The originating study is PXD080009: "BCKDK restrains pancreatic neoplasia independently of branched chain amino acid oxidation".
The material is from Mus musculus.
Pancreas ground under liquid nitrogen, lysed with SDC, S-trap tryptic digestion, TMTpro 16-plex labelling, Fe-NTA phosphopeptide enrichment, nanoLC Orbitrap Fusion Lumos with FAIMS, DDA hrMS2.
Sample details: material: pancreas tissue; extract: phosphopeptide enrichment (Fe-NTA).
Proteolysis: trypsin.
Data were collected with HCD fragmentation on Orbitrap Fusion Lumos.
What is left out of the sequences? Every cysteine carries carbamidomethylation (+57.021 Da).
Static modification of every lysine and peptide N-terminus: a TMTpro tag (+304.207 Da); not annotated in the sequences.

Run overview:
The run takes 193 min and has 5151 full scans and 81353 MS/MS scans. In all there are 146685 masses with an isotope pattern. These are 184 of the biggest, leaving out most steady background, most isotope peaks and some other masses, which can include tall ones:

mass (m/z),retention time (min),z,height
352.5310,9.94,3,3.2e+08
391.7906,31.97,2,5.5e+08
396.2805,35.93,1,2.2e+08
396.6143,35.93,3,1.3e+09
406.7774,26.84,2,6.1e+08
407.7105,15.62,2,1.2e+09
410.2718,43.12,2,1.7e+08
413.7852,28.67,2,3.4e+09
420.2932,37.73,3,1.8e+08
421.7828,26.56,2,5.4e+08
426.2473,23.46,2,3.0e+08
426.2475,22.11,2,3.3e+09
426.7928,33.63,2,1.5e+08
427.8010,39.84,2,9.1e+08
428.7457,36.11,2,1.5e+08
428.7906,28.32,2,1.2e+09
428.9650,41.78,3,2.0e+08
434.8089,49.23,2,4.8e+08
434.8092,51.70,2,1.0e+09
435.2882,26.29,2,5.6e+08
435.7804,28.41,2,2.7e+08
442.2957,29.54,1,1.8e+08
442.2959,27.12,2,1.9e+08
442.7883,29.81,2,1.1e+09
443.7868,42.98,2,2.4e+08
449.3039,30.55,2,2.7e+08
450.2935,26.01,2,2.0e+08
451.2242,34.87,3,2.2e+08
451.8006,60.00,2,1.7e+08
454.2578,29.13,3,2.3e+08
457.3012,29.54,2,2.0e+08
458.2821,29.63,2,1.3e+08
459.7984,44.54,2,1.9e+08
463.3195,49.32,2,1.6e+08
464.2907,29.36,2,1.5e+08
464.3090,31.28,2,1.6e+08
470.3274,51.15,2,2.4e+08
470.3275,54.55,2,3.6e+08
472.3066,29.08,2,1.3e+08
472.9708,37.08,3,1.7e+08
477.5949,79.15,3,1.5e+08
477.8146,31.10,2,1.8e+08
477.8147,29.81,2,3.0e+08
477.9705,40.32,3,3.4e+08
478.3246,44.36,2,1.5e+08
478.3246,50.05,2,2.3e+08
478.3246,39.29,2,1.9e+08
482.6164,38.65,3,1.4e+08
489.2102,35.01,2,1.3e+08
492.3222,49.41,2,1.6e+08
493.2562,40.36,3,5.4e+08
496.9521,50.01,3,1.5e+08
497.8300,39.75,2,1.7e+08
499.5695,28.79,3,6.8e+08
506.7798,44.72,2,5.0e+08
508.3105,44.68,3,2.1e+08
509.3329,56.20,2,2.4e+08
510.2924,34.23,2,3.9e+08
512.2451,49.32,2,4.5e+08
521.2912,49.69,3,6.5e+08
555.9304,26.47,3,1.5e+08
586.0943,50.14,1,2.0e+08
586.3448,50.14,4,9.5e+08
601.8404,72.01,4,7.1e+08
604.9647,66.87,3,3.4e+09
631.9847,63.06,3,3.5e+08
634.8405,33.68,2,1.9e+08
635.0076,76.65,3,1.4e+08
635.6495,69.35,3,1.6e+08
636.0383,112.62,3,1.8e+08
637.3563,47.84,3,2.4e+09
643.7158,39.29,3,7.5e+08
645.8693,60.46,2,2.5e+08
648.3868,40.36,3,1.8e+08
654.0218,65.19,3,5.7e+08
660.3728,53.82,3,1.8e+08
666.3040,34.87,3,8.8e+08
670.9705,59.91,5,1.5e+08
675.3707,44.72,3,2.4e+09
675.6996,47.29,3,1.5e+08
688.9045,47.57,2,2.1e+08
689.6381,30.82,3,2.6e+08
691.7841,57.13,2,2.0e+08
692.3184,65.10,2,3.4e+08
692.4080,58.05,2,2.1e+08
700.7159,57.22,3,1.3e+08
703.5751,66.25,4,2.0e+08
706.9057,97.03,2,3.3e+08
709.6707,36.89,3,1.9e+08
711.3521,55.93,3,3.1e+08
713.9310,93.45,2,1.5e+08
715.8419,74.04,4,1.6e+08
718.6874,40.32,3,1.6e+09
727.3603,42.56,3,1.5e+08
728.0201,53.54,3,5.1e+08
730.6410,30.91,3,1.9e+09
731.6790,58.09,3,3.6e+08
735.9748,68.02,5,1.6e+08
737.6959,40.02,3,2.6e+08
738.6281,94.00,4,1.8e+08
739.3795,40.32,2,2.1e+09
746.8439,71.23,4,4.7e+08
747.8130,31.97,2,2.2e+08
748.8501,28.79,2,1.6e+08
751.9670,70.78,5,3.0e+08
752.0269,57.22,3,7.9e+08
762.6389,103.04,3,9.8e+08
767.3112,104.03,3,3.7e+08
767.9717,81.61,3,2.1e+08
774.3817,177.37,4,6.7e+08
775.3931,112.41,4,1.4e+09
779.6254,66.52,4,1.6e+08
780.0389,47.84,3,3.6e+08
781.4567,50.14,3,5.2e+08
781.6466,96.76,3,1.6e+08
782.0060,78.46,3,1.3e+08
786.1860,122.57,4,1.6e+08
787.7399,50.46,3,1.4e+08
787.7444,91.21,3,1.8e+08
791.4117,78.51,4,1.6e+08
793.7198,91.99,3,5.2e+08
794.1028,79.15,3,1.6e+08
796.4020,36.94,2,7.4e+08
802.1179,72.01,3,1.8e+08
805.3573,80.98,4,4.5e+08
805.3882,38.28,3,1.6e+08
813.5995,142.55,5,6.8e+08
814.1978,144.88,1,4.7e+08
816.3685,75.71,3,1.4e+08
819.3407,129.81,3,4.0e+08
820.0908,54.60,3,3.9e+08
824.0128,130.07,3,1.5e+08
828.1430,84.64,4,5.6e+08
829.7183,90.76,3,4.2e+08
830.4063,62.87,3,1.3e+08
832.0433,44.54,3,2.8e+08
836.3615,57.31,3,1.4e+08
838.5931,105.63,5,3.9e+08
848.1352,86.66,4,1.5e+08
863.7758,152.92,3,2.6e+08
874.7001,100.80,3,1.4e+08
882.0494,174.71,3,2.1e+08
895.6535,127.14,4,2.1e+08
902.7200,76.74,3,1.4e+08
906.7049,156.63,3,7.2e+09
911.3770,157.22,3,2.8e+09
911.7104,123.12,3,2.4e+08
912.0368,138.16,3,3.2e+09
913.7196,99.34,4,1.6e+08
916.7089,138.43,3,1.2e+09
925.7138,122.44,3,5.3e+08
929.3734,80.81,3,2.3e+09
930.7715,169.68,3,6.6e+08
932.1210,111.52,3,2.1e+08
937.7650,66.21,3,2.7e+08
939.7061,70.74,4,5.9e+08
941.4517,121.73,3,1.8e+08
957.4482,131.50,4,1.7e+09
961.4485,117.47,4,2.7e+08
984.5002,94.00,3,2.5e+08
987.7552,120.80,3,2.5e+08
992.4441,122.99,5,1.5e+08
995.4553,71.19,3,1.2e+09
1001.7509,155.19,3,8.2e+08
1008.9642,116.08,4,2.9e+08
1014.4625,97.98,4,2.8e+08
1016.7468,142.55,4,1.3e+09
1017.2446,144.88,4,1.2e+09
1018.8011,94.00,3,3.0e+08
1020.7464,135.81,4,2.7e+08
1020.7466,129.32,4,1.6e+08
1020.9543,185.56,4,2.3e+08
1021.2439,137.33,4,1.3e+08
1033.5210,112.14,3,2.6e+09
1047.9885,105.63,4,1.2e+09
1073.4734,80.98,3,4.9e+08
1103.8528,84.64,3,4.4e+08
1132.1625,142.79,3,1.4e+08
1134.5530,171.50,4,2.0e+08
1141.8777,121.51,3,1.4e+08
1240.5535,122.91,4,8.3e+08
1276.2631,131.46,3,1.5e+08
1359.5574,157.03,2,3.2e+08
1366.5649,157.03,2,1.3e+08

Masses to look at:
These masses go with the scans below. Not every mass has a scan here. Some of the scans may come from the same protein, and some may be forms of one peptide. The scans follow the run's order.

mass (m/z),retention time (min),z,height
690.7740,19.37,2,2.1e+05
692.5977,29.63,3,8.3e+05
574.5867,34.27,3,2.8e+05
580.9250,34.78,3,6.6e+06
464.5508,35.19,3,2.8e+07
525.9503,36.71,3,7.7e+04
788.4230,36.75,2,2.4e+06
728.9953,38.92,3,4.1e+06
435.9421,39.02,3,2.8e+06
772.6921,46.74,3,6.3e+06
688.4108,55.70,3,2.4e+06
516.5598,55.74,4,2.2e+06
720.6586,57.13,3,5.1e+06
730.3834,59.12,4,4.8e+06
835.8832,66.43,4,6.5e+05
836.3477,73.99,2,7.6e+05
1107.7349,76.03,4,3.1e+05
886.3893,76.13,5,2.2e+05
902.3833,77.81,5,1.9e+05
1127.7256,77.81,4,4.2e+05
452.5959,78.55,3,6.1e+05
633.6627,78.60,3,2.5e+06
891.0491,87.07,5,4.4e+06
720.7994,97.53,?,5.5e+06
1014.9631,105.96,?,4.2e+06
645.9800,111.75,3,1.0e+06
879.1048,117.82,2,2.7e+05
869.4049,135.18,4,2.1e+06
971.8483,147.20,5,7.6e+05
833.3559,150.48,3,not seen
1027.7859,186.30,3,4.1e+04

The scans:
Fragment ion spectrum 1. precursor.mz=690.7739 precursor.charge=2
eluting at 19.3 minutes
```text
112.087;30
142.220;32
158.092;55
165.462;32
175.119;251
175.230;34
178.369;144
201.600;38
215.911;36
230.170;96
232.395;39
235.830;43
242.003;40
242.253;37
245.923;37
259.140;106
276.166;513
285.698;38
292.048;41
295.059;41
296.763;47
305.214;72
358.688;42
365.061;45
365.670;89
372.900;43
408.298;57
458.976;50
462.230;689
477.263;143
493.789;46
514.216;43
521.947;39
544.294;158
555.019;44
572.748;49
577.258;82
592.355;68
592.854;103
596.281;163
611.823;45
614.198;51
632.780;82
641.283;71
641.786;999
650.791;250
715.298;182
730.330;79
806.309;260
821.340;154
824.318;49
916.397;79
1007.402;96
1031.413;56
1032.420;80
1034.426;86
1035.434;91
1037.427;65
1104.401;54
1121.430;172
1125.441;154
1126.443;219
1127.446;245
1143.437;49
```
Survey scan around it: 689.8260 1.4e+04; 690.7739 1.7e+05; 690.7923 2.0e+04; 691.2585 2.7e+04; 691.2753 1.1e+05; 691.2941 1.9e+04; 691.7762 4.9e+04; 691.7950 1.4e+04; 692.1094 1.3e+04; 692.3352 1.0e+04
Matched peaks: 175.119 (y1 +R), 276.166 (y2 +T), 462.230 (y4 +GE), 577.258 (y5 +D), 477.263 (b2 +GD), 158.092 (y1-NH3), 259.140 (y2-NH3), 806.309 (y7-H3PO4), 821.340 (b5-H3PO4), 1007.402 (b7-H3PO4), 641.786 (parent-H3PO4 2+), 112.087 (immonium R-NH3), 305.214 (tag ion)
Candidates:
1. GDCS[+79.9663]DGETR (0.99)
Source protein: Zinc finger protein 655 (Znf655, Q9CZP3)

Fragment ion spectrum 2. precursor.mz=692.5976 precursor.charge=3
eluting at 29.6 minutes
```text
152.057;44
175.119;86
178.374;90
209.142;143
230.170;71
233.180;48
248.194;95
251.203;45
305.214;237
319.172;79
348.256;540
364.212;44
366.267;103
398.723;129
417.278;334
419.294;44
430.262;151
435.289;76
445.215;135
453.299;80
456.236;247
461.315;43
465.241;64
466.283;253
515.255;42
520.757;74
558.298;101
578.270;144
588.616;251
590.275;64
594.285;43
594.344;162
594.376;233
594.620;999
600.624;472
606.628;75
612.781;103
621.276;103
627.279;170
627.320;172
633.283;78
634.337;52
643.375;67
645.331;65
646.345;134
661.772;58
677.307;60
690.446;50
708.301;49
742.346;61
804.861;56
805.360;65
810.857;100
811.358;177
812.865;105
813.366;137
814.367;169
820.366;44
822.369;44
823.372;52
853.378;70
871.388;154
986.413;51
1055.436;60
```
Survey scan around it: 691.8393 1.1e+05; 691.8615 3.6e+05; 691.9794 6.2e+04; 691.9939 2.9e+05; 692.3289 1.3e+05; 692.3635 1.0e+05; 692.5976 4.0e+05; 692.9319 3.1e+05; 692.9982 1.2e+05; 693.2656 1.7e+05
Matched peaks: none
Candidates: none found

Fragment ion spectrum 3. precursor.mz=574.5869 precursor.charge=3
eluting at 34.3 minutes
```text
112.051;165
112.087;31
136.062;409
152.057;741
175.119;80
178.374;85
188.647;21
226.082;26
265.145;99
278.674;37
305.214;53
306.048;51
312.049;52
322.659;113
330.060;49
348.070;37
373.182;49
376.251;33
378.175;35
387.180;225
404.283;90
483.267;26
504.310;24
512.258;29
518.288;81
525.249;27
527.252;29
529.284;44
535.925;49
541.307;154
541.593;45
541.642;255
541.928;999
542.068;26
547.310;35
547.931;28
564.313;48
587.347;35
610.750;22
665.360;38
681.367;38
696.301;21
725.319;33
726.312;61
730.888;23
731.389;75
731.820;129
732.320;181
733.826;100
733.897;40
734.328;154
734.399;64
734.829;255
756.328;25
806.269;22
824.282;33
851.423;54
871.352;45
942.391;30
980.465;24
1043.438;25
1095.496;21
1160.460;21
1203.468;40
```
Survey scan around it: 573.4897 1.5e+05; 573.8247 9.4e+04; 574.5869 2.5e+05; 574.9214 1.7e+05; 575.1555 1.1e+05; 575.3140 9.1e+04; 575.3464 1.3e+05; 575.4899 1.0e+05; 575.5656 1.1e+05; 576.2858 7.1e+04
Matched peaks: 175.119 (y1 +R), 404.283 (b1 +V), 564.313 (b2 +C), 665.360 (b3 +T), 851.423 (b5 +AD), 980.465 (b6 +E), 1095.496 (b7 +D), 373.182 (y3-H3PO4), 529.284 (y4-H3PO4), 265.145 (y4-H3PO4 2+), 322.659 (y5-H3PO4 2+), 387.180 (y6-H3PO4 2+), 610.750 (y10-H3PO4 2+), 541.928 (parent-H3PO4 3+), 112.087 (immonium R-NH3), 305.214 (tag ion)
Candidates:
1. VCTADEDRES[+79.9663]R (0.99)
Source protein: Uncharacterized protein C14orf93 homolog (Q8K2W9)

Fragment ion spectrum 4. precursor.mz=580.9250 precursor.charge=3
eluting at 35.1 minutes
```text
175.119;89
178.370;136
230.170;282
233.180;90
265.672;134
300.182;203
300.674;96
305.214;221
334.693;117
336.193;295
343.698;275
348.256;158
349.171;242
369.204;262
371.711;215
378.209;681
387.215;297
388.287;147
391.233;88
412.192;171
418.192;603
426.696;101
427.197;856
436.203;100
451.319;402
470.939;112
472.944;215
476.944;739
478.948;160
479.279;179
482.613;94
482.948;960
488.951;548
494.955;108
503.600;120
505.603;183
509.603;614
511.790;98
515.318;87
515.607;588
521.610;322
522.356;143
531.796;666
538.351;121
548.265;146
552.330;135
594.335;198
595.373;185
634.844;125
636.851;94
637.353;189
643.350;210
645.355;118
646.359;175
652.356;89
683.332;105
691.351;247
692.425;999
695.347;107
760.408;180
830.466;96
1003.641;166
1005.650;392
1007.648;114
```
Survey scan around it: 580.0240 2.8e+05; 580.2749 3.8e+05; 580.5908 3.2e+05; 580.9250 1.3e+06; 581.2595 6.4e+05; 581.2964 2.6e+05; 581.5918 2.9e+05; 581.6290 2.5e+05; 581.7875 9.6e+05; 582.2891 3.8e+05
Matched peaks: 451.319 (y1 +K), 538.351 (y2 +S), 595.373 (y3 +G), 692.425 (y4 +P), 265.672 (b2-H3PO4 2+), 349.171 (b3-H3PO4 2+), 548.265 (parent-H3PO4 3+), 305.214 (tag ion)
Candidates:
1. S[+79.9663]RS[+79.9663]SS[+79.9663]PGSK (0.30)
2. S[+79.9663]RS[+79.9663]S[+79.9663]SPGSK (0.05)
Source protein: Probable ATP-dependent RNA helicase DDX46 (Ddx46, Q569Z5), if the peptide is right

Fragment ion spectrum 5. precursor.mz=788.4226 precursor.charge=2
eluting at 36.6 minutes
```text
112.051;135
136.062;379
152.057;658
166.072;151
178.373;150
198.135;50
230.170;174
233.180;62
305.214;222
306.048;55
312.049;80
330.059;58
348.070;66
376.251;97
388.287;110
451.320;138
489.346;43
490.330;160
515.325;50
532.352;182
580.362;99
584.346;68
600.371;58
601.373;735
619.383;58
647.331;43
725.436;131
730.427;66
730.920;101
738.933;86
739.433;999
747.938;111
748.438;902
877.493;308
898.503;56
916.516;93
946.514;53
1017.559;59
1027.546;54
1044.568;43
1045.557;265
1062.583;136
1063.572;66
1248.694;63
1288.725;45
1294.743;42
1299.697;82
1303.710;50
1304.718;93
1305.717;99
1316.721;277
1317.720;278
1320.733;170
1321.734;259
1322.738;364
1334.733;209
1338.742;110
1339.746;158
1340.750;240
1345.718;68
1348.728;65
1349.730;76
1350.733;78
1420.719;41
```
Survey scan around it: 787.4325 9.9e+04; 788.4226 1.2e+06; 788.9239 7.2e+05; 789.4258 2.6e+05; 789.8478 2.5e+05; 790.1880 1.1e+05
Matched peaks: 451.320 (y1 +K), 580.362 (y2 +E), 877.493 (y5 +PAE), 376.251 (b1 +A), 532.352 (b2 +R), 946.514 (y6-H3PO4), 515.325 (b2-NH3), 601.373 (b3-H3PO4), 898.503 (b6-H3PO4), 1027.546 (b7-H3PO4), 739.433 (parent-H3PO4 2+), 305.214 (tag ion)
Candidates:
1. ARS[+79.9663]PAEEK (0.99)
Source protein: Serine/threonine-protein kinase PRP4 homolog (Prp4k, Q61136)

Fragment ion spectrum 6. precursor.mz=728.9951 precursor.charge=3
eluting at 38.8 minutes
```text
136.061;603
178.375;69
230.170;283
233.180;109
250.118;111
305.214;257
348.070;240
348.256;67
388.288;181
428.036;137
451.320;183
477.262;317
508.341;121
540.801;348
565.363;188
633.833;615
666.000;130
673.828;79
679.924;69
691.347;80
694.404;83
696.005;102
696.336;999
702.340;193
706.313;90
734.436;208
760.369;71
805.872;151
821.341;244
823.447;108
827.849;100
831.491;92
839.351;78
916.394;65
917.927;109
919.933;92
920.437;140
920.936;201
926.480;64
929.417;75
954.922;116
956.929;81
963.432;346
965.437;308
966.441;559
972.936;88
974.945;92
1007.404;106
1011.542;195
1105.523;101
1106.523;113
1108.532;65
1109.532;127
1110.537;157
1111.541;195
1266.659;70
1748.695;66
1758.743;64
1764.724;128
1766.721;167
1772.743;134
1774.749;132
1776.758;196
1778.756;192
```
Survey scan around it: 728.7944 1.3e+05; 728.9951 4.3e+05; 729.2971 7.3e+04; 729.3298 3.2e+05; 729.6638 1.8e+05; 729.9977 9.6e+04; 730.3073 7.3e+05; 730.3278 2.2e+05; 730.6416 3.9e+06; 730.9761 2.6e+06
Matched peaks: 451.320 (y1 +K), 565.363 (y2 +N), 694.404 (y3 +E), 823.447 (y4 +E), 540.801 (y6 2+ +TR), 1266.659 (y8 +GE), 633.833 (y8 2+), 691.347 (y9 2+ +D), 477.262 (b2 +GD), 805.872 (y11-H3PO4 2+), 706.313 (b4-H3PO4), 821.341 (b5-H3PO4), 1007.404 (b7-H3PO4), 696.336 (parent-H3PO4 3+), 305.214 (tag ion)
Candidates:
1. GDCS[+79.9663]DGETREENK (0.99)
Source protein: Zinc finger protein 655 (Znf655, Q9CZP3)

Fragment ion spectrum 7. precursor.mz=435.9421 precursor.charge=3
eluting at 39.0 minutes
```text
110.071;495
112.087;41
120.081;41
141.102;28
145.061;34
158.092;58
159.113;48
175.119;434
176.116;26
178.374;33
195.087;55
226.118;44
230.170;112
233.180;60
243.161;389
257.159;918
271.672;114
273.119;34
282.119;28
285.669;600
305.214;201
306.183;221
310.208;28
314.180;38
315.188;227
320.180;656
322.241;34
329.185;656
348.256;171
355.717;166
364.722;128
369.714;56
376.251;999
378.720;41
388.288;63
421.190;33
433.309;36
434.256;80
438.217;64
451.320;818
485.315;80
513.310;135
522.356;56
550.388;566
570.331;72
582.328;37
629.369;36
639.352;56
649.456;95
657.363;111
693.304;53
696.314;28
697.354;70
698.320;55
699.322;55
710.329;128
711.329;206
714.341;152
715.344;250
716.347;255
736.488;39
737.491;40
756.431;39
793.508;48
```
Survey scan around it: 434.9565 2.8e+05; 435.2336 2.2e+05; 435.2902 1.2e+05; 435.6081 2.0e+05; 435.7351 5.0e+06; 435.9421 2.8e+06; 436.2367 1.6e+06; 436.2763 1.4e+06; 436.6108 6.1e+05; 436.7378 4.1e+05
Matched peaks: 451.320 (y1 +K), 550.388 (y2 +V), 649.456 (y3 +V), 736.488 (y4 +S), 793.508 (y5 +G), 376.251 (b1 +A), 513.310 (b2 +H), 257.159 (b2 2+), 570.331 (b3 +G), 285.669 (b3 2+), 657.363 (b4 +S), 329.185 (b4 2+), 756.431 (b5 +V), 378.720 (b5 2+), 433.309 (y1-H2O), 639.352 (b4-H2O), 320.180 (b4-H2O 2+), 369.714 (b5-H2O 2+), 348.256 (a1), 485.315 (a2), 629.369 (a4), 145.061 (int(GS)), 195.087 (int(HG)), 282.119 (int(HGS)), 110.071 (immonium H), 305.214 (tag ion)
Candidates:
1. AHGSVVK (0.99)
Source protein: Cytochrome c oxidase subunit 4 isoform 1, mitochondrial (Cox4i1, P19783)

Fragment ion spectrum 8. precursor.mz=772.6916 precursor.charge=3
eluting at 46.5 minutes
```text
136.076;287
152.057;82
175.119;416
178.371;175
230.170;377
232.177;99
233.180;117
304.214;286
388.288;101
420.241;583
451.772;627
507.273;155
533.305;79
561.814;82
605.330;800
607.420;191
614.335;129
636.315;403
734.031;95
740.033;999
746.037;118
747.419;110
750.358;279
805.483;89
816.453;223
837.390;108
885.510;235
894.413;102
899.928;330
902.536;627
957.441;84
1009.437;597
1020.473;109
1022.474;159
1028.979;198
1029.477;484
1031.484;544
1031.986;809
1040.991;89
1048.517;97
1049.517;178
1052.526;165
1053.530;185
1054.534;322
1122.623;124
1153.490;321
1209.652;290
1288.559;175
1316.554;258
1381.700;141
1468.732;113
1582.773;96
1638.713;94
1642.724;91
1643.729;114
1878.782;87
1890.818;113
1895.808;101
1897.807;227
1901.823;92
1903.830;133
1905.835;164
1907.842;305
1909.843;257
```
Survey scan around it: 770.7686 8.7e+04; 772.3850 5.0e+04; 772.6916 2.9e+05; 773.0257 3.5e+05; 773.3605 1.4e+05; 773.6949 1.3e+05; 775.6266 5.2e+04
Matched peaks: 175.119 (y1 +R), 607.420 (y2 +K), 304.214 (y2 2+), 420.241 (b1 +D), 507.273 (b2 +S), 636.315 (b3 +E), 750.358 (b4 +N), 837.390 (b5 +S), 894.413 (b6 +G), 1009.437 (b7 +D), 1153.490 (b9 +SG), 1316.554 (b10 +Y), 805.483 (y4-H3PO4), 902.536 (y5-H3PO4), 451.772 (y5-H3PO4 2+), 533.305 (y6-H3PO4 2+), 1122.623 (y7-H3PO4), 561.814 (y7-H3PO4 2+), 1209.652 (y8-H3PO4), 605.330 (y8-H3PO4 2+), 1381.700 (y10-H3PO4), 1468.732 (y11-H3PO4), 1582.773 (y12-H3PO4), 899.928 (y14-H3PO4 2+), 1288.559 (a10), 740.033 (parent-H3PO4 3+), 136.076 (immonium Y)
Candidates:
1. DSENSGDSGYPS[+79.9663]EKR (0.99)
Source protein: Eukaryotic elongation factor 2 kinase (Eef2k, O08796)

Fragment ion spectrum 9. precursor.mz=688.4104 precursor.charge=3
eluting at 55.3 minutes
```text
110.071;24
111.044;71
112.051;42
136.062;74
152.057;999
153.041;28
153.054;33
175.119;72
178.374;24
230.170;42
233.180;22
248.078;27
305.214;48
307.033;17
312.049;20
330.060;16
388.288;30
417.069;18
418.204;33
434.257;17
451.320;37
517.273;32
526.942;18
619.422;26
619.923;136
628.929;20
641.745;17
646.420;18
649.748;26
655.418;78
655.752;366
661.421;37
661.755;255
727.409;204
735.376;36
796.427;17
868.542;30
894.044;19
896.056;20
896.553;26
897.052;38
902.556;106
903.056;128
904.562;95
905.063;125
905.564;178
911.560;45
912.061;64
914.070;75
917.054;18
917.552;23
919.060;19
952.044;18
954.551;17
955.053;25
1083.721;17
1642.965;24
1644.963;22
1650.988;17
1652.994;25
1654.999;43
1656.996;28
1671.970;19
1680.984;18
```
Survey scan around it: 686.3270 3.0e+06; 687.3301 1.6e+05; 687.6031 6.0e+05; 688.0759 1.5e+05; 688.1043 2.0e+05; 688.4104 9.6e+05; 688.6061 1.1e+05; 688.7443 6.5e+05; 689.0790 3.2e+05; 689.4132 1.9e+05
Matched peaks: 175.119 (y1 +R), 418.204 (y3 +NE), 517.273 (y4 +V), 727.409 (y6 +PI), 796.427 (y7-H3PO4), 619.923 (b3-H3PO4 2+), 896.056 (b8-H3PO4 2+), 655.752 (parent-H3PO4 3+), 305.214 (tag ion), 896.553 (b8-H3PO4 2+ M+1), 897.052 (b8-H3PO4 2+ M+2)
Candidates:
1. KKS[+79.9663]PIVNER (0.99)
Source protein: Serine/threonine-protein kinase PRP4 homolog (Prp4k, Q61136)

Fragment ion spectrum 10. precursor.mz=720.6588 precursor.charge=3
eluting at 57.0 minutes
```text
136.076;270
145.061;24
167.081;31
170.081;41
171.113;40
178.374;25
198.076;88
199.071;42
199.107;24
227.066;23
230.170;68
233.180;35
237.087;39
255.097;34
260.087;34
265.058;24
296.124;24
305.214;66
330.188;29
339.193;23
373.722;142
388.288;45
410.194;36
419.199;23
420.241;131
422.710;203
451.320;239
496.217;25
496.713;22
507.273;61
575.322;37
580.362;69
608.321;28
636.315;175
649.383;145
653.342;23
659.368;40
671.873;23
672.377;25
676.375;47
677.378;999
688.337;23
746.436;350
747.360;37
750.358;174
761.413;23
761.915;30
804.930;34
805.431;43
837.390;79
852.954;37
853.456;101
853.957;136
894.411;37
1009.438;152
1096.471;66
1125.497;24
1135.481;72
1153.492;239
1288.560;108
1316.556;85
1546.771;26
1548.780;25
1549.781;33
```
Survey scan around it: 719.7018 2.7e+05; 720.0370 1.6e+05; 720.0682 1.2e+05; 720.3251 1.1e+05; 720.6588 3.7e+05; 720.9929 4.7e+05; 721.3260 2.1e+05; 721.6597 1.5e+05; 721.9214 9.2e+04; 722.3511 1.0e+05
Compared with scan 8, the neutral mass is about 156.10 Da lighter. Shared peaks include that scan's b2, b3, b4, b5, b6, b7, b9 and b10. Shifted by that mass: that scan's y2 to 451.320 (y1 here).
Matched peaks: 451.320 (y1 +K), 580.362 (y2 +E), 747.360 (y3 +S[+79.9663]), 422.710 (y4 2+ +P), 420.241 (b1 +D), 507.273 (b2 +S), 636.315 (b3 +E), 750.358 (b4 +N), 837.390 (b5 +S), 894.411 (b6 +G), 1009.438 (b7 +D), 1096.471 (b8 +S), 1153.492 (b9 +G), 1316.556 (b10 +Y), 649.383 (y3-H3PO4), 746.436 (y4-H3PO4), 373.722 (y4-H3PO4 2+), 1135.481 (b9-H2O), 608.321 (a3), 1125.497 (a9), 1288.560 (a10), 145.061 (int(SG)), 260.087 (int(SGD)), 265.058 (int(PS[+79.9663])), 136.076 (immonium Y), 305.214 (tag ion)
Candidates:
1. DSENSGDSGYPS[+79.9663]EK (0.99)
Source protein: Eukaryotic elongation factor 2 kinase (Eef2k, O08796)

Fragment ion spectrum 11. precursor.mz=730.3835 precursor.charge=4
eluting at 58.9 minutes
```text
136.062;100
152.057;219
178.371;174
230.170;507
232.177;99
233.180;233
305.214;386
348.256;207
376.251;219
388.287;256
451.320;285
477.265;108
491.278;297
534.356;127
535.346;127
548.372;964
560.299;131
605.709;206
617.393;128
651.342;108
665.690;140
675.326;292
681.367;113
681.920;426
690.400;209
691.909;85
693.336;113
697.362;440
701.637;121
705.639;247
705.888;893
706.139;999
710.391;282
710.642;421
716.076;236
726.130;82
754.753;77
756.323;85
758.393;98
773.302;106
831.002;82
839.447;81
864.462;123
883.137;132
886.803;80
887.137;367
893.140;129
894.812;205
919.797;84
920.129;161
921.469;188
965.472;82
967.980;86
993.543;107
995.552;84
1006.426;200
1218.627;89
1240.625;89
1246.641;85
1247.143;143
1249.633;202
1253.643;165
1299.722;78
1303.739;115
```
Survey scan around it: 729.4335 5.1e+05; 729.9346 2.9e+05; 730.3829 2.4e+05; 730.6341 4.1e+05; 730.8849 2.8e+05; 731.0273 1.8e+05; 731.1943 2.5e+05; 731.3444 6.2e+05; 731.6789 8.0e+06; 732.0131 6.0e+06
Matched peaks: 451.320 (y1 +K), 548.372 (y2 +P), 534.356 (y4 2+ +SK), 691.909 (y7 2+ +GEE), 605.709 (y8 3+ +K), 716.076 (y11 3+ +SED), 376.251 (b1 +A), 491.278 (b2 +D), 773.302 (b4 +S[+79.9663]D), 560.299 (b3-H3PO4), 675.326 (b4-H3PO4), 1006.426 (b7-H3PO4), 348.256 (a1), 705.888 (parent-H3PO4 4+), 726.130 (parent-NH3 4+), 617.393 (int(SKP)), 305.214 (tag ion), 706.139 (parent-H3PO4 4+ M+1)
Candidates:
1. ADS[+79.9663]DSEDKGEESKPK (0.75)
2. ADSDS[+79.9663]EDKGEESKPK (0.20)
Source protein: Chromobox protein homolog 1 (Cbx1, P83917)

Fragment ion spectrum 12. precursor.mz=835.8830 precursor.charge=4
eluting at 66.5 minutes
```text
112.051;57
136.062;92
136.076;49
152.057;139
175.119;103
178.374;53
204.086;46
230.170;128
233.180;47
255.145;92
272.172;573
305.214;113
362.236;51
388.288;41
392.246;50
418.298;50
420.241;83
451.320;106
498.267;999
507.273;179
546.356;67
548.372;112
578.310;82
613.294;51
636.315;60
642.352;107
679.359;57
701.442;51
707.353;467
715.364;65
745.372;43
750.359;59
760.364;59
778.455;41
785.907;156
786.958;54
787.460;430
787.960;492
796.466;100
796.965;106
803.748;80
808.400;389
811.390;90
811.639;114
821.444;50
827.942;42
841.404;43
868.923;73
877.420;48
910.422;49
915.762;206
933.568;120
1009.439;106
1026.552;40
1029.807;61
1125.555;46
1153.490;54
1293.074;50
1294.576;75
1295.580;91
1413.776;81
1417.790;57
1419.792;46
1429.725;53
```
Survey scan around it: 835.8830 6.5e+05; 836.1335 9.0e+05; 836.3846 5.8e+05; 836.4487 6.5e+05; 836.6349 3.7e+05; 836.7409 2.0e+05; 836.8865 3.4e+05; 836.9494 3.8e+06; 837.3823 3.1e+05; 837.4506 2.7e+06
Matched peaks: 175.119 (y1 +R), 272.172 (y2 +P), 498.267 (y4 +PE), 613.294 (y5 +D), 841.404 (y7 +LD), 420.241 (b1 +D), 507.273 (b2 +S), 636.315 (b3 +E), 750.359 (b4 +N), 1009.439 (b7 +SGD), 1153.490 (b9 +SG), 255.145 (y2-NH3), 392.246 (a1), 811.390 (parent-H3PO4 4+), 136.076 (immonium Y), 305.214 (tag ion), 811.639 (parent-H3PO4 4+ M+1)
Candidates:
1. DSENSGDSGY[+79.9663]PSEKRSDLDDPEPR (0.40)
2. DSENSGDSGYPSEKRS[+79.9663]DLDDPEPR (0.25)
3. DSENSGDSGYPS[+79.9663]EKRSDLDDPEPR (0.20)
Source protein: Eukaryotic elongation factor 2 kinase (Eef2k, O08796)

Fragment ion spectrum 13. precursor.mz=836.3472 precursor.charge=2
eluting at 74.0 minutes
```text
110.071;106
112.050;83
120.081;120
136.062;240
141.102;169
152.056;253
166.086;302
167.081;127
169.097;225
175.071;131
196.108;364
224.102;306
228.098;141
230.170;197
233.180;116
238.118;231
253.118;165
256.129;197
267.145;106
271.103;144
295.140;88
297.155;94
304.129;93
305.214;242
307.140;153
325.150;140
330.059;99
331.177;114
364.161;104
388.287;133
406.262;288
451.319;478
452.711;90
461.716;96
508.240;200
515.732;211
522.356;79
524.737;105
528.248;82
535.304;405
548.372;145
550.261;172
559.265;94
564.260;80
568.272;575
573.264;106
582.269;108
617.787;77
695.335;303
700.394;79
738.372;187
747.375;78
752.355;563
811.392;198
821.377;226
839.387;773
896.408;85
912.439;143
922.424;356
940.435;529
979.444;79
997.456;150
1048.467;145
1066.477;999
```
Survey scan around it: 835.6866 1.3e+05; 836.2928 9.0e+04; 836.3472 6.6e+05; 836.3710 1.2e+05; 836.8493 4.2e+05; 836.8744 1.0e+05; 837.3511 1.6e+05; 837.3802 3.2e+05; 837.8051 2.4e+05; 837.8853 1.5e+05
Matched peaks: 166.086 (y1 +F), 253.118 (y2 +S), 508.240 (y5 +PAS), 406.262 (b1 +T), 535.304 (b2 +E), 695.335 (b3 +C), 752.355 (b4 +G), 839.387 (b5 +S), 940.435 (b6 +T), 997.456 (b7 +G), 821.377 (b5-H2O), 922.424 (b6-H2O), 979.444 (b7-H2O), 1066.477 (b8-H3PO4), 811.392 (a5), 912.439 (a6), 141.102 (int(PA-CO)), 169.097 (int(PA)), 175.071 (int(SS)), 238.118 (int(PAS-H2O)), 256.129 (int(PAS)), 120.081 (immonium F), 305.214 (tag ion)
Candidates:
1. TECGSTGS[+79.9663]PASSF (0.99)
Source protein: Eukaryotic elongation factor 2 kinase (Eef2k, O08796)

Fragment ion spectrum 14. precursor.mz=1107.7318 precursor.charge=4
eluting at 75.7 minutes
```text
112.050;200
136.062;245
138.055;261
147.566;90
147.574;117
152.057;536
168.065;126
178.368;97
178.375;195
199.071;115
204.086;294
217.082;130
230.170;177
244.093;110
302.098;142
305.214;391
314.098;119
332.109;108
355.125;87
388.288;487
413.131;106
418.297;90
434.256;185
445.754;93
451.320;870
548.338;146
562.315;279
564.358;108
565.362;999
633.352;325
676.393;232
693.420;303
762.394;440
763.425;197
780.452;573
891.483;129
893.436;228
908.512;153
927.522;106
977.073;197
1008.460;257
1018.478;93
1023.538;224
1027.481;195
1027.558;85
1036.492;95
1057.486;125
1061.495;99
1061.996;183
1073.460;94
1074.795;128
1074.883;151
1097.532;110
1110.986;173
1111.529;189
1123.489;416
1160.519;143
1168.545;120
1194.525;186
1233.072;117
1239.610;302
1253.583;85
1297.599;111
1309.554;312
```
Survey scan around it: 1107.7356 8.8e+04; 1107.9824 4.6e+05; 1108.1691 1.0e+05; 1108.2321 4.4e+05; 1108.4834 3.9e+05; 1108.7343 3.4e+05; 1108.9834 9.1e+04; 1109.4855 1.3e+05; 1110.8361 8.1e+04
Matched peaks: 451.320 (y1 +K), 565.362 (y2 +N), 693.420 (y3 +Q), 780.452 (y4 +S), 908.512 (y5 +Q), 1023.538 (y6 +D), 1239.610 (y8 +SE), 434.256 (b1 +E), 562.315 (b2 +Q), 633.352 (b3 +A), 762.394 (b4 +E), 893.436 (b5 +M), 1008.460 (b6 +D), 1123.489 (b7 +D), 1194.525 (b8 +A), 1309.554 (b9 +D), 548.338 (y2-NH3), 676.393 (y3-NH3), 763.425 (y4-NH3), 891.483 (y5-NH3), 445.754 (y5-H2O 2+), 1027.481 (b13-H3PO4 2+), 1110.986 (b14-H3PO4 2+), 1160.519 (b15-H3PO4 2+), 199.071 (int(SE-H2O)), 217.082 (int(SE)), 244.093 (int(NE)), 302.098 (int(DDA)), 314.098 (int(SED-H2O)), 332.109 (int(SED)), 305.214 (tag ion)
Candidates:
1. EQAEMDDADNS[+79.9663]EKS[+79.9663]VNEENGEVSEDQSQNK (0.95)
Source protein: Serine/threonine-protein kinase PRP4 homolog (Prp4k, Q61136)

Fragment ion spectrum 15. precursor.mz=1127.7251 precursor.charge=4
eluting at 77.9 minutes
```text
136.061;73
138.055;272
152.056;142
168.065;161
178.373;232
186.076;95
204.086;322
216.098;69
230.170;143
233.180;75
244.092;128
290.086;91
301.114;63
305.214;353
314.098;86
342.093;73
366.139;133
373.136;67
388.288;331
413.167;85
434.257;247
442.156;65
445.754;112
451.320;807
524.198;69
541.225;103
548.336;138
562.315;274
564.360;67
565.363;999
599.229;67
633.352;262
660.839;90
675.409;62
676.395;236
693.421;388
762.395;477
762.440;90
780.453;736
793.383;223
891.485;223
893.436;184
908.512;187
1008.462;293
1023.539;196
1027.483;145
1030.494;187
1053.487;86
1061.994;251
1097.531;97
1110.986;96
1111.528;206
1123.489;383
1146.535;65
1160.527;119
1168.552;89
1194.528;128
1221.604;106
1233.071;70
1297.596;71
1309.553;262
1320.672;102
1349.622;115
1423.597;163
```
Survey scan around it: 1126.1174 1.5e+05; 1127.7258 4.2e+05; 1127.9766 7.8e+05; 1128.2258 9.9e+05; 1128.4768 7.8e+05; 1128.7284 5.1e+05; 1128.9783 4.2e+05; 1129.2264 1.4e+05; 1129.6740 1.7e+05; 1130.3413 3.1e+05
Relative to scan 14, the neutral mass is about 79.97 Da heavier. Recurring here: scan 14's b8, b9, y1, y2, y3, y4, y5 and y6.
Matched peaks: 451.320 (y1 +K), 565.363 (y2 +N), 693.421 (y3 +Q), 780.453 (y4 +S), 908.512 (y5 +Q), 1023.539 (y6 +D), 434.257 (b1 +E), 562.315 (b2 +Q), 633.352 (b3 +A), 762.395 (b4 +E), 893.436 (b5 +M), 1008.462 (b6 +D), 1123.489 (b7 +D), 1194.528 (b8 +A), 1309.553 (b9 +D), 1423.597 (b10 +N), 548.336 (y2-NH3), 675.409 (y3-H2O), 676.395 (y3-NH3), 762.440 (y4-H2O), 891.485 (y5-NH3), 445.754 (y5-H2O 2+), 1221.604 (y8-H3PO4), 1320.672 (y9-H3PO4), 660.839 (y9-H3PO4 2+), 1027.483 (b13-H3PO4 2+), 1110.986 (b14-H3PO4 2+), 1160.527 (b15-H3PO4 2+), 216.098 (int(QS)), 244.092 (int(NE)), 301.114 (int(ADN)), 373.136 (int(NEE)), 305.214 (tag ion)
Candidates:
1. EQAEMDDADNS[+79.9663]EKS[+79.9663]VNEENGEVS[+79.9663]EDQSQNK (0.95)
Source protein: Serine/threonine-protein kinase PRP4 homolog (Prp4k, Q61136)

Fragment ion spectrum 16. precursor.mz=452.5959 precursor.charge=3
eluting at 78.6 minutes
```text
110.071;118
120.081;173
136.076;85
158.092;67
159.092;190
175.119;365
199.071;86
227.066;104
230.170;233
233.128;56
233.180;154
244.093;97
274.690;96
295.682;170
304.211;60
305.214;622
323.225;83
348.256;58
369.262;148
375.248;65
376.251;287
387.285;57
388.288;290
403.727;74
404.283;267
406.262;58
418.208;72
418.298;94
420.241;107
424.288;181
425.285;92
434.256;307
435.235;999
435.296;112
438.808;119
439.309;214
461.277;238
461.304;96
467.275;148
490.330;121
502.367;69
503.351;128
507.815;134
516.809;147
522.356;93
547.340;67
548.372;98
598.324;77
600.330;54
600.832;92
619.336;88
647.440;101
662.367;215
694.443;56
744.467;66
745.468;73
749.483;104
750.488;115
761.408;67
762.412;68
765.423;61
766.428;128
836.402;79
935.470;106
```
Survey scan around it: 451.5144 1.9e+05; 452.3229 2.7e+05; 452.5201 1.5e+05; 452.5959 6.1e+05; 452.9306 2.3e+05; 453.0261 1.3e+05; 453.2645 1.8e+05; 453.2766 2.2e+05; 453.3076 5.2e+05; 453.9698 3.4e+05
Matched peaks: 175.119 (y1 +R), 435.235 (y3 +PY), 404.283 (b1 +V), 503.351 (b2 +V), 461.277 (b5 2+ +FRD), 158.092 (y1-NH3), 418.208 (y3-NH3), 836.402 (y6-NH3), 935.470 (y7-NH3), 120.081 (immonium F), 136.076 (immonium Y), 305.214 (tag ion)
Candidates:
1. VVFRDPYR (0.55)
Source protein: Large ribosomal subunit protein uL2 (Rpl8, P62918), if the peptide is right

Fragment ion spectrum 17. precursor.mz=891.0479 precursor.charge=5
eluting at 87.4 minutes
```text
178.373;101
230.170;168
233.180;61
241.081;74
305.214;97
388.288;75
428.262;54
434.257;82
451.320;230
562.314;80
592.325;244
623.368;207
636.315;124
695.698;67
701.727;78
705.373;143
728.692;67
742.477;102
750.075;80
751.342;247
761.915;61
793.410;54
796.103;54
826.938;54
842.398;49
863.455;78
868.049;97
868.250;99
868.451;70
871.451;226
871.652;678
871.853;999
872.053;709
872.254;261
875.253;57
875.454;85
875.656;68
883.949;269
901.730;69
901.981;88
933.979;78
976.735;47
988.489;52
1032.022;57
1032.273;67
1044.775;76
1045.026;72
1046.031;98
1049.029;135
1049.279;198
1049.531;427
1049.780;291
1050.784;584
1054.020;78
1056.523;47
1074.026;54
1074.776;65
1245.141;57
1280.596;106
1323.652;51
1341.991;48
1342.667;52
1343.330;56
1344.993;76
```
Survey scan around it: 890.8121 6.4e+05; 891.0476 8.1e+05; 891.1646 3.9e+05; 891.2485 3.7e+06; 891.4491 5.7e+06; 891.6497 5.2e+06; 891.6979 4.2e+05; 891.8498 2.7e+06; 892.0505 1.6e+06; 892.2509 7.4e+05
Matched peaks: none
Candidates: none found

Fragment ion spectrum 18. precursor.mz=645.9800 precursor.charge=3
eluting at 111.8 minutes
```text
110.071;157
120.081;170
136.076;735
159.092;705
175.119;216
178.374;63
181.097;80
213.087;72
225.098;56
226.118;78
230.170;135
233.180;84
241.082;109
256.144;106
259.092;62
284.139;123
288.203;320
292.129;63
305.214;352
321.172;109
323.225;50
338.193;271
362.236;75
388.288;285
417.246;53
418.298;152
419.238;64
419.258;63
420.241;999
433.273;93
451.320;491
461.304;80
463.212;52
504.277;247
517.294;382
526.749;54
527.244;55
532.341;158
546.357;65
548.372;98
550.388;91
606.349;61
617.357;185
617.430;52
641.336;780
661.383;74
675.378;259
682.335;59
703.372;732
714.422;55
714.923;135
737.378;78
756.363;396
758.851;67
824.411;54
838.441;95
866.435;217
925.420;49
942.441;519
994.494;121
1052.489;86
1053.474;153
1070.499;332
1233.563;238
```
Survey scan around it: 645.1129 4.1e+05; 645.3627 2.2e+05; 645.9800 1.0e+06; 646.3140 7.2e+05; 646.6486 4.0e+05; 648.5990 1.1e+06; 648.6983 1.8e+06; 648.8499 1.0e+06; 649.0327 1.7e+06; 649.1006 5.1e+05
Matched peaks: 175.119 (y1 +R), 288.203 (y2 +L), 417.246 (y3 +E), 504.277 (y4 +S), 641.336 (y5 +H), 321.172 (y5 2+), 756.363 (y6 +D), 942.441 (y7 +W), 1070.499 (y8 +Q), 1233.563 (y9 +Y), 758.851 (y11 2+ +PW), 420.241 (b1 +D), 517.294 (b2 +P), 703.372 (b3 +W), 866.435 (b4 +Y), 994.494 (b5 +Q), 925.420 (y7-NH3), 463.212 (y7-NH3 2+), 1052.489 (y8-H2O), 1053.474 (y8-NH3), 526.749 (y8-H2O 2+), 527.244 (y8-NH3 2+), 675.378 (a3), 838.441 (a4), 225.098 (int(HS)), 256.144 (int(PW-CO)), 284.139 (int(PW)), 292.129 (int(YQ)), 110.071 (immonium H), 136.076 (immonium Y), 159.092 (immonium W), 305.214 (tag ion)
Candidates:
1. DPWYQWDHSELR (0.99)
Source protein: NADH dehydrogenase [ubiquinone] 1 beta subcomplex subunit 8, mitochondrial (Ndufb8, Q9D6J5)

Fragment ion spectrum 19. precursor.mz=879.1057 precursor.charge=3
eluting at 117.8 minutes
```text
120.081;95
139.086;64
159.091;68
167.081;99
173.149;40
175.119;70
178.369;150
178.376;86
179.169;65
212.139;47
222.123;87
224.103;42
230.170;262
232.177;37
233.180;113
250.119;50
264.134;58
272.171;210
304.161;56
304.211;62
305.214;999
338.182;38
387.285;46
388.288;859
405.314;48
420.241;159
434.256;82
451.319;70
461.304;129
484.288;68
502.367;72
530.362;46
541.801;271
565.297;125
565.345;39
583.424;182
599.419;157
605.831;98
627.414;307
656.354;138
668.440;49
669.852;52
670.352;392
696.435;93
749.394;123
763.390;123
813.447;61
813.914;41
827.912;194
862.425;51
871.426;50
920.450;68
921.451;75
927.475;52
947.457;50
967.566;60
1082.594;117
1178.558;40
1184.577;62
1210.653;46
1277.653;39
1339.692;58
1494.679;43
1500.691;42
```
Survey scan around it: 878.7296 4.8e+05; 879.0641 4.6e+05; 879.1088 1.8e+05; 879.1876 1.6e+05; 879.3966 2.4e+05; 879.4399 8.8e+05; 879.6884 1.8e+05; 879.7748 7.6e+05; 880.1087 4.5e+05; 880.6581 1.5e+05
Matched peaks: none
Candidates: no peptide assigned

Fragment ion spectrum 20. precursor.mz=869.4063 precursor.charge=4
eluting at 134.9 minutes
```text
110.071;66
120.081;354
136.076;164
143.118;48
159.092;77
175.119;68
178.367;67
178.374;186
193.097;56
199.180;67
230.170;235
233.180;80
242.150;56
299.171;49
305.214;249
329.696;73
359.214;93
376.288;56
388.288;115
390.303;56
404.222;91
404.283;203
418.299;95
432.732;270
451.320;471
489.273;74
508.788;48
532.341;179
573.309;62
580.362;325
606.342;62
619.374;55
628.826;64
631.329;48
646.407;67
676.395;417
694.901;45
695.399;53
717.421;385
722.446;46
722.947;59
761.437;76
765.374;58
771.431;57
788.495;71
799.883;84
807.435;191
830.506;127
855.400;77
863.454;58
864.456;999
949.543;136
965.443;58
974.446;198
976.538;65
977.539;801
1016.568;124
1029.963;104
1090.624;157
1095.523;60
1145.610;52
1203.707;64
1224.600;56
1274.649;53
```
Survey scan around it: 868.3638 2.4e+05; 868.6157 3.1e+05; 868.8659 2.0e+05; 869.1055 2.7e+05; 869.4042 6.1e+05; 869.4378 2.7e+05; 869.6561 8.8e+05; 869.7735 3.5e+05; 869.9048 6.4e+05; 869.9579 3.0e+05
Matched peaks: 451.320 (y1 +K), 580.362 (y2 +E), 717.421 (y3 +H), 359.214 (y3 2+), 830.506 (y4 +I), 1016.568 (y6 +GE), 508.788 (y6 2+), 1145.610 (y7 +E), 573.309 (y7 2+), 1274.649 (y8 +E), 404.283 (b1 +V), 532.341 (b2 +Q), 619.374 (b3 +S), 676.395 (b4 +G), 807.435 (b5 +M), 864.456 (b6 +G), 977.539 (b7 +L), 1090.624 (b8 +I), 1203.707 (b9 +L), 628.826 (y8-H2O 2+), 765.374 (y11-H3PO4 2+), 376.288 (a1), 949.543 (a7), 242.150 (int(LQ)), 299.171 (int(LQG)), 110.071 (immonium H), 136.076 (immonium Y), 305.214 (tag ion)
Candidates:
1. VQSGMGLILQGYES[+79.9663]GS[+79.9663]EEEGEIHEK (0.75)
2. VQSGMGLILQGY[+79.9663]ESGS[+79.9663]EEEGEIHEK (0.20)
Source protein: Serine/threonine-protein kinase PRP4 homolog (Prp4k, Q61136)

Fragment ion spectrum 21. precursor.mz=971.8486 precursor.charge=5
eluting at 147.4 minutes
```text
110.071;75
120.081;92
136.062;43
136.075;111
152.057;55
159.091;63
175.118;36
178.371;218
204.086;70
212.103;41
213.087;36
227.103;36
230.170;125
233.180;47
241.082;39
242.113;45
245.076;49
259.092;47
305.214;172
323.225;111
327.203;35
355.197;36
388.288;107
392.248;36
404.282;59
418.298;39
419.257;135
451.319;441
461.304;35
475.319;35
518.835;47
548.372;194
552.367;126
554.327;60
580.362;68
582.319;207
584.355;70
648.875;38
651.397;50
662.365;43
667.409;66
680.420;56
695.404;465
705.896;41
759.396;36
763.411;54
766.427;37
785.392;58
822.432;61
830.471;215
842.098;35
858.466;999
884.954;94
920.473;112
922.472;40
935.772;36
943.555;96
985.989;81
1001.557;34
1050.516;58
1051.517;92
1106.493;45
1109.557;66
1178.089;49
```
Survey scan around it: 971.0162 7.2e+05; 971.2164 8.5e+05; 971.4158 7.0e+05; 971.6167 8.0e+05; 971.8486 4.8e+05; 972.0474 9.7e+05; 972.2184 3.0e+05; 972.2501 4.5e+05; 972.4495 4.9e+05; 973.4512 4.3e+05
Matched peaks: 451.319 (y1 +K), 552.367 (y2 +T), 680.420 (y3 +Q), 1001.557 (y6 +TGY), 518.835 (b4 2+), 584.355 (b5 2+ +M), 648.875 (b6 2+ +E), 705.896 (b7 2+ +N), 763.411 (b8 2+ +D), 884.954 (b10 2+ +QD), 920.473 (b11 2+ +A), 985.989 (b12 2+ +M), 1050.516 (b13 2+ +E), 136.075 (immonium Y), 305.214 (tag ion)
Candidates:
1. KGELMENDQDAMEYS[+79.9663]S[+79.9663]EEEEVDLQTALTGYQTK as its M+1 isotope (0.20)
2. KGELMENDQDAMEYSS[+79.9663]EEEEVDLQT[+79.9663]ALTGYQTK as its M+1 isotope (0.20)
3. KGELMENDQDAMEYS[+79.9663]SEEEEVDLQT[+79.9663]ALTGYQTK as its M+1 isotope (0.15)
4. KGELMENDQDAMEY[+79.9663]SS[+79.9663]EEEEVDLQTALTGYQTK as its M+1 isotope (0.05)
Source protein: Probable ATP-dependent RNA helicase DDX46 (Ddx46, Q569Z5), if the peptide is right

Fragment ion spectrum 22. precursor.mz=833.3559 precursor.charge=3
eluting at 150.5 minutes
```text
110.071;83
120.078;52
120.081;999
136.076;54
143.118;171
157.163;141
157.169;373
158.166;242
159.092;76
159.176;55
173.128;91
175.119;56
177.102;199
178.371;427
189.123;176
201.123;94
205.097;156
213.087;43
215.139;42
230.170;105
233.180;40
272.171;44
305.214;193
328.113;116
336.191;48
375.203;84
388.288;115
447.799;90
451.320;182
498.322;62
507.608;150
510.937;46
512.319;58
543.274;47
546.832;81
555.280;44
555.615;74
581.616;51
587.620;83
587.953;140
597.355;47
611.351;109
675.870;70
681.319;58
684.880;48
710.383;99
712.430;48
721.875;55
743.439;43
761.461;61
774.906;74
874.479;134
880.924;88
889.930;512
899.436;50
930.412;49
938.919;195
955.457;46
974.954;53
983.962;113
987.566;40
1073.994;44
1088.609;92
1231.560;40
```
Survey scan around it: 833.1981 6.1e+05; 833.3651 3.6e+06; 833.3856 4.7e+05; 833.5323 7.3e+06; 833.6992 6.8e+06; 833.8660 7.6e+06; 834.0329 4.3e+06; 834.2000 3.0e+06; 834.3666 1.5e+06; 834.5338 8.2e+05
Matched peaks: none
Candidates: unidentified

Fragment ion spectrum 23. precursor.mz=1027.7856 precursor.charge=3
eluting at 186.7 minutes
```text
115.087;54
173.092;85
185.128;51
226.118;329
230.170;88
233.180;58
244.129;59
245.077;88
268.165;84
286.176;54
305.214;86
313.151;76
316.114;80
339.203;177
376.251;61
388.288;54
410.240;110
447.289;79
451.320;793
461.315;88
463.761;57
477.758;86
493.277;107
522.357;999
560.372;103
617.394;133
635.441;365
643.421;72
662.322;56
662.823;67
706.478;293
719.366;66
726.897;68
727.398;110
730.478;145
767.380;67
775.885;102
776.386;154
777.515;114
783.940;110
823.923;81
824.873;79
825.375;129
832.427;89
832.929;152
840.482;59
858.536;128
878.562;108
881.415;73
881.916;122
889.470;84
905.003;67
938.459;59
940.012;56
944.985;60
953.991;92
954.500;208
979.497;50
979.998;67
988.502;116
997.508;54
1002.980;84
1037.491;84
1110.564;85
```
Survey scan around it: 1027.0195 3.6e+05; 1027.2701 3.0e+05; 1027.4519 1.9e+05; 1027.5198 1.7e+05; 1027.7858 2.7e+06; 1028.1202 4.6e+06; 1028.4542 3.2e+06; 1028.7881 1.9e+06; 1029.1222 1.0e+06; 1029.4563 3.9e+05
Matched peaks: 376.251 (b1 +A), 447.289 (b2 +A), 560.372 (b3 +L), 617.394 (b4 +G), 730.478 (b5 +L), 858.536 (b6 +Q), 305.214 (tag ion)
Candidates:
1. AALGLQDSDDEDAAVDIDEQIES[+79.9663]MF (0.50)
2. AALGLQDS[+79.9663]DDEDAAVDIDEQIESMF (0.35)
Source protein: Probable ATP-dependent RNA helicase DDX46 (Ddx46, Q569Z5), if the peptide is right

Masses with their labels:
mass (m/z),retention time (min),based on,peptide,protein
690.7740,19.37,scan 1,GDCS[+79.9663]DGETR,Znf655
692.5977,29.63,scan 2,not assigned,-
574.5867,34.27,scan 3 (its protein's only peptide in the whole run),VCTADEDRES[+79.9663]R,Uncharacterized protein C14orf93 homolog (Q8K2W9) (rests on one peptide)
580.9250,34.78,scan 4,S[+79.9663]RS[+79.9663]SS[+79.9663]PGSK (only a guess),"Ddx46, if the peptide is right"
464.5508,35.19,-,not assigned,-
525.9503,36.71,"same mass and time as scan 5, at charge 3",ARS[+79.9663]PAEEK,Prp4k
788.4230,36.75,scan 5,ARS[+79.9663]PAEEK,Prp4k
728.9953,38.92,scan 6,GDCS[+79.9663]DGETREENK,Znf655
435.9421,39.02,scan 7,AHGSVVK,Cox4i1
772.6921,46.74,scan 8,DSENSGDSGYPS[+79.9663]EKR,Eef2k
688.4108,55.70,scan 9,KKS[+79.9663]PIVNER,Prp4k
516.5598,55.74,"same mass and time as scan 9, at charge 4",KKS[+79.9663]PIVNER,Prp4k
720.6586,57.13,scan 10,DSENSGDSGYPS[+79.9663]EK,Eef2k
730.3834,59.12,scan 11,ADS[+79.9663]DSEDKGEESKPK (site uncertain),Cbx1
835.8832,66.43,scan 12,DSENSGDSGY[+79.9663]PSEKRSDLDDPEPR (site uncertain),Eef2k
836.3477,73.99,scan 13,TECGSTGS[+79.9663]PASSF,Eef2k
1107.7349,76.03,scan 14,EQAEMDDADNS[+79.9663]EKS[+79.9663]VNEENGEVSEDQSQNK,Prp4k
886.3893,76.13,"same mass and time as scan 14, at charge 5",EQAEMDDADNS[+79.9663]EKS[+79.9663]VNEENGEVSEDQSQNK,Prp4k
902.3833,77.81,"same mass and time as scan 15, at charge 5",EQAEMDDADNS[+79.9663]EKS[+79.9663]VNEENGEVS[+79.9663]EDQSQNK,Prp4k
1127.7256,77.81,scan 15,EQAEMDDADNS[+79.9663]EKS[+79.9663]VNEENGEVS[+79.9663]EDQSQNK,Prp4k
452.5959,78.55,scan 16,VVFRDPYR (uncertain),"Rpl8, if the peptide is right"
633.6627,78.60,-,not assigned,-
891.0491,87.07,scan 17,not assigned,-
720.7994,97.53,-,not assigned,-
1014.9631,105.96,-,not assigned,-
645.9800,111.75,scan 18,DPWYQWDHSELR,Ndufb8
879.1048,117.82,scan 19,not assigned,-
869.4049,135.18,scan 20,VQSGMGLILQGYES[+79.9663]GS[+79.9663]EEEGEIHEK (site uncertain),Prp4k
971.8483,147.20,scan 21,KGELMENDQDAMEYS[+79.9663]S[+79.9663]EEEEVDLQTALTGYQTK as its M+1 isotope (only a guess),"Ddx46, if the peptide is right"
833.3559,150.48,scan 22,not assigned,-
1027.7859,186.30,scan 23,AALGLQDSDDEDAAVDIDEQIES[+79.9663]MF (only a guess),"Ddx46, if the peptide is right"

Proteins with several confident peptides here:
- Scans 1 and 6: 2 peptides of Zinc finger protein 655 (Znf655, Q9CZP3). These scans cover residues 77-89 of its 541 residues.
- Scans 5, 9, 14, 15 and 20: 4 peptides of Serine/threonine-protein kinase PRP4 homolog (Prp4k, Q61136). These scans cover residues 11-40, 130-154, 256-263 and 276-284 of its 1007 residues.
- Scans 8, 10, 12 and 13: 4 peptides of Eukaryotic elongation factor 2 kinase (Eef2k, O08796). These scans cover residues 66-78 and 433-456 of its 724 residues.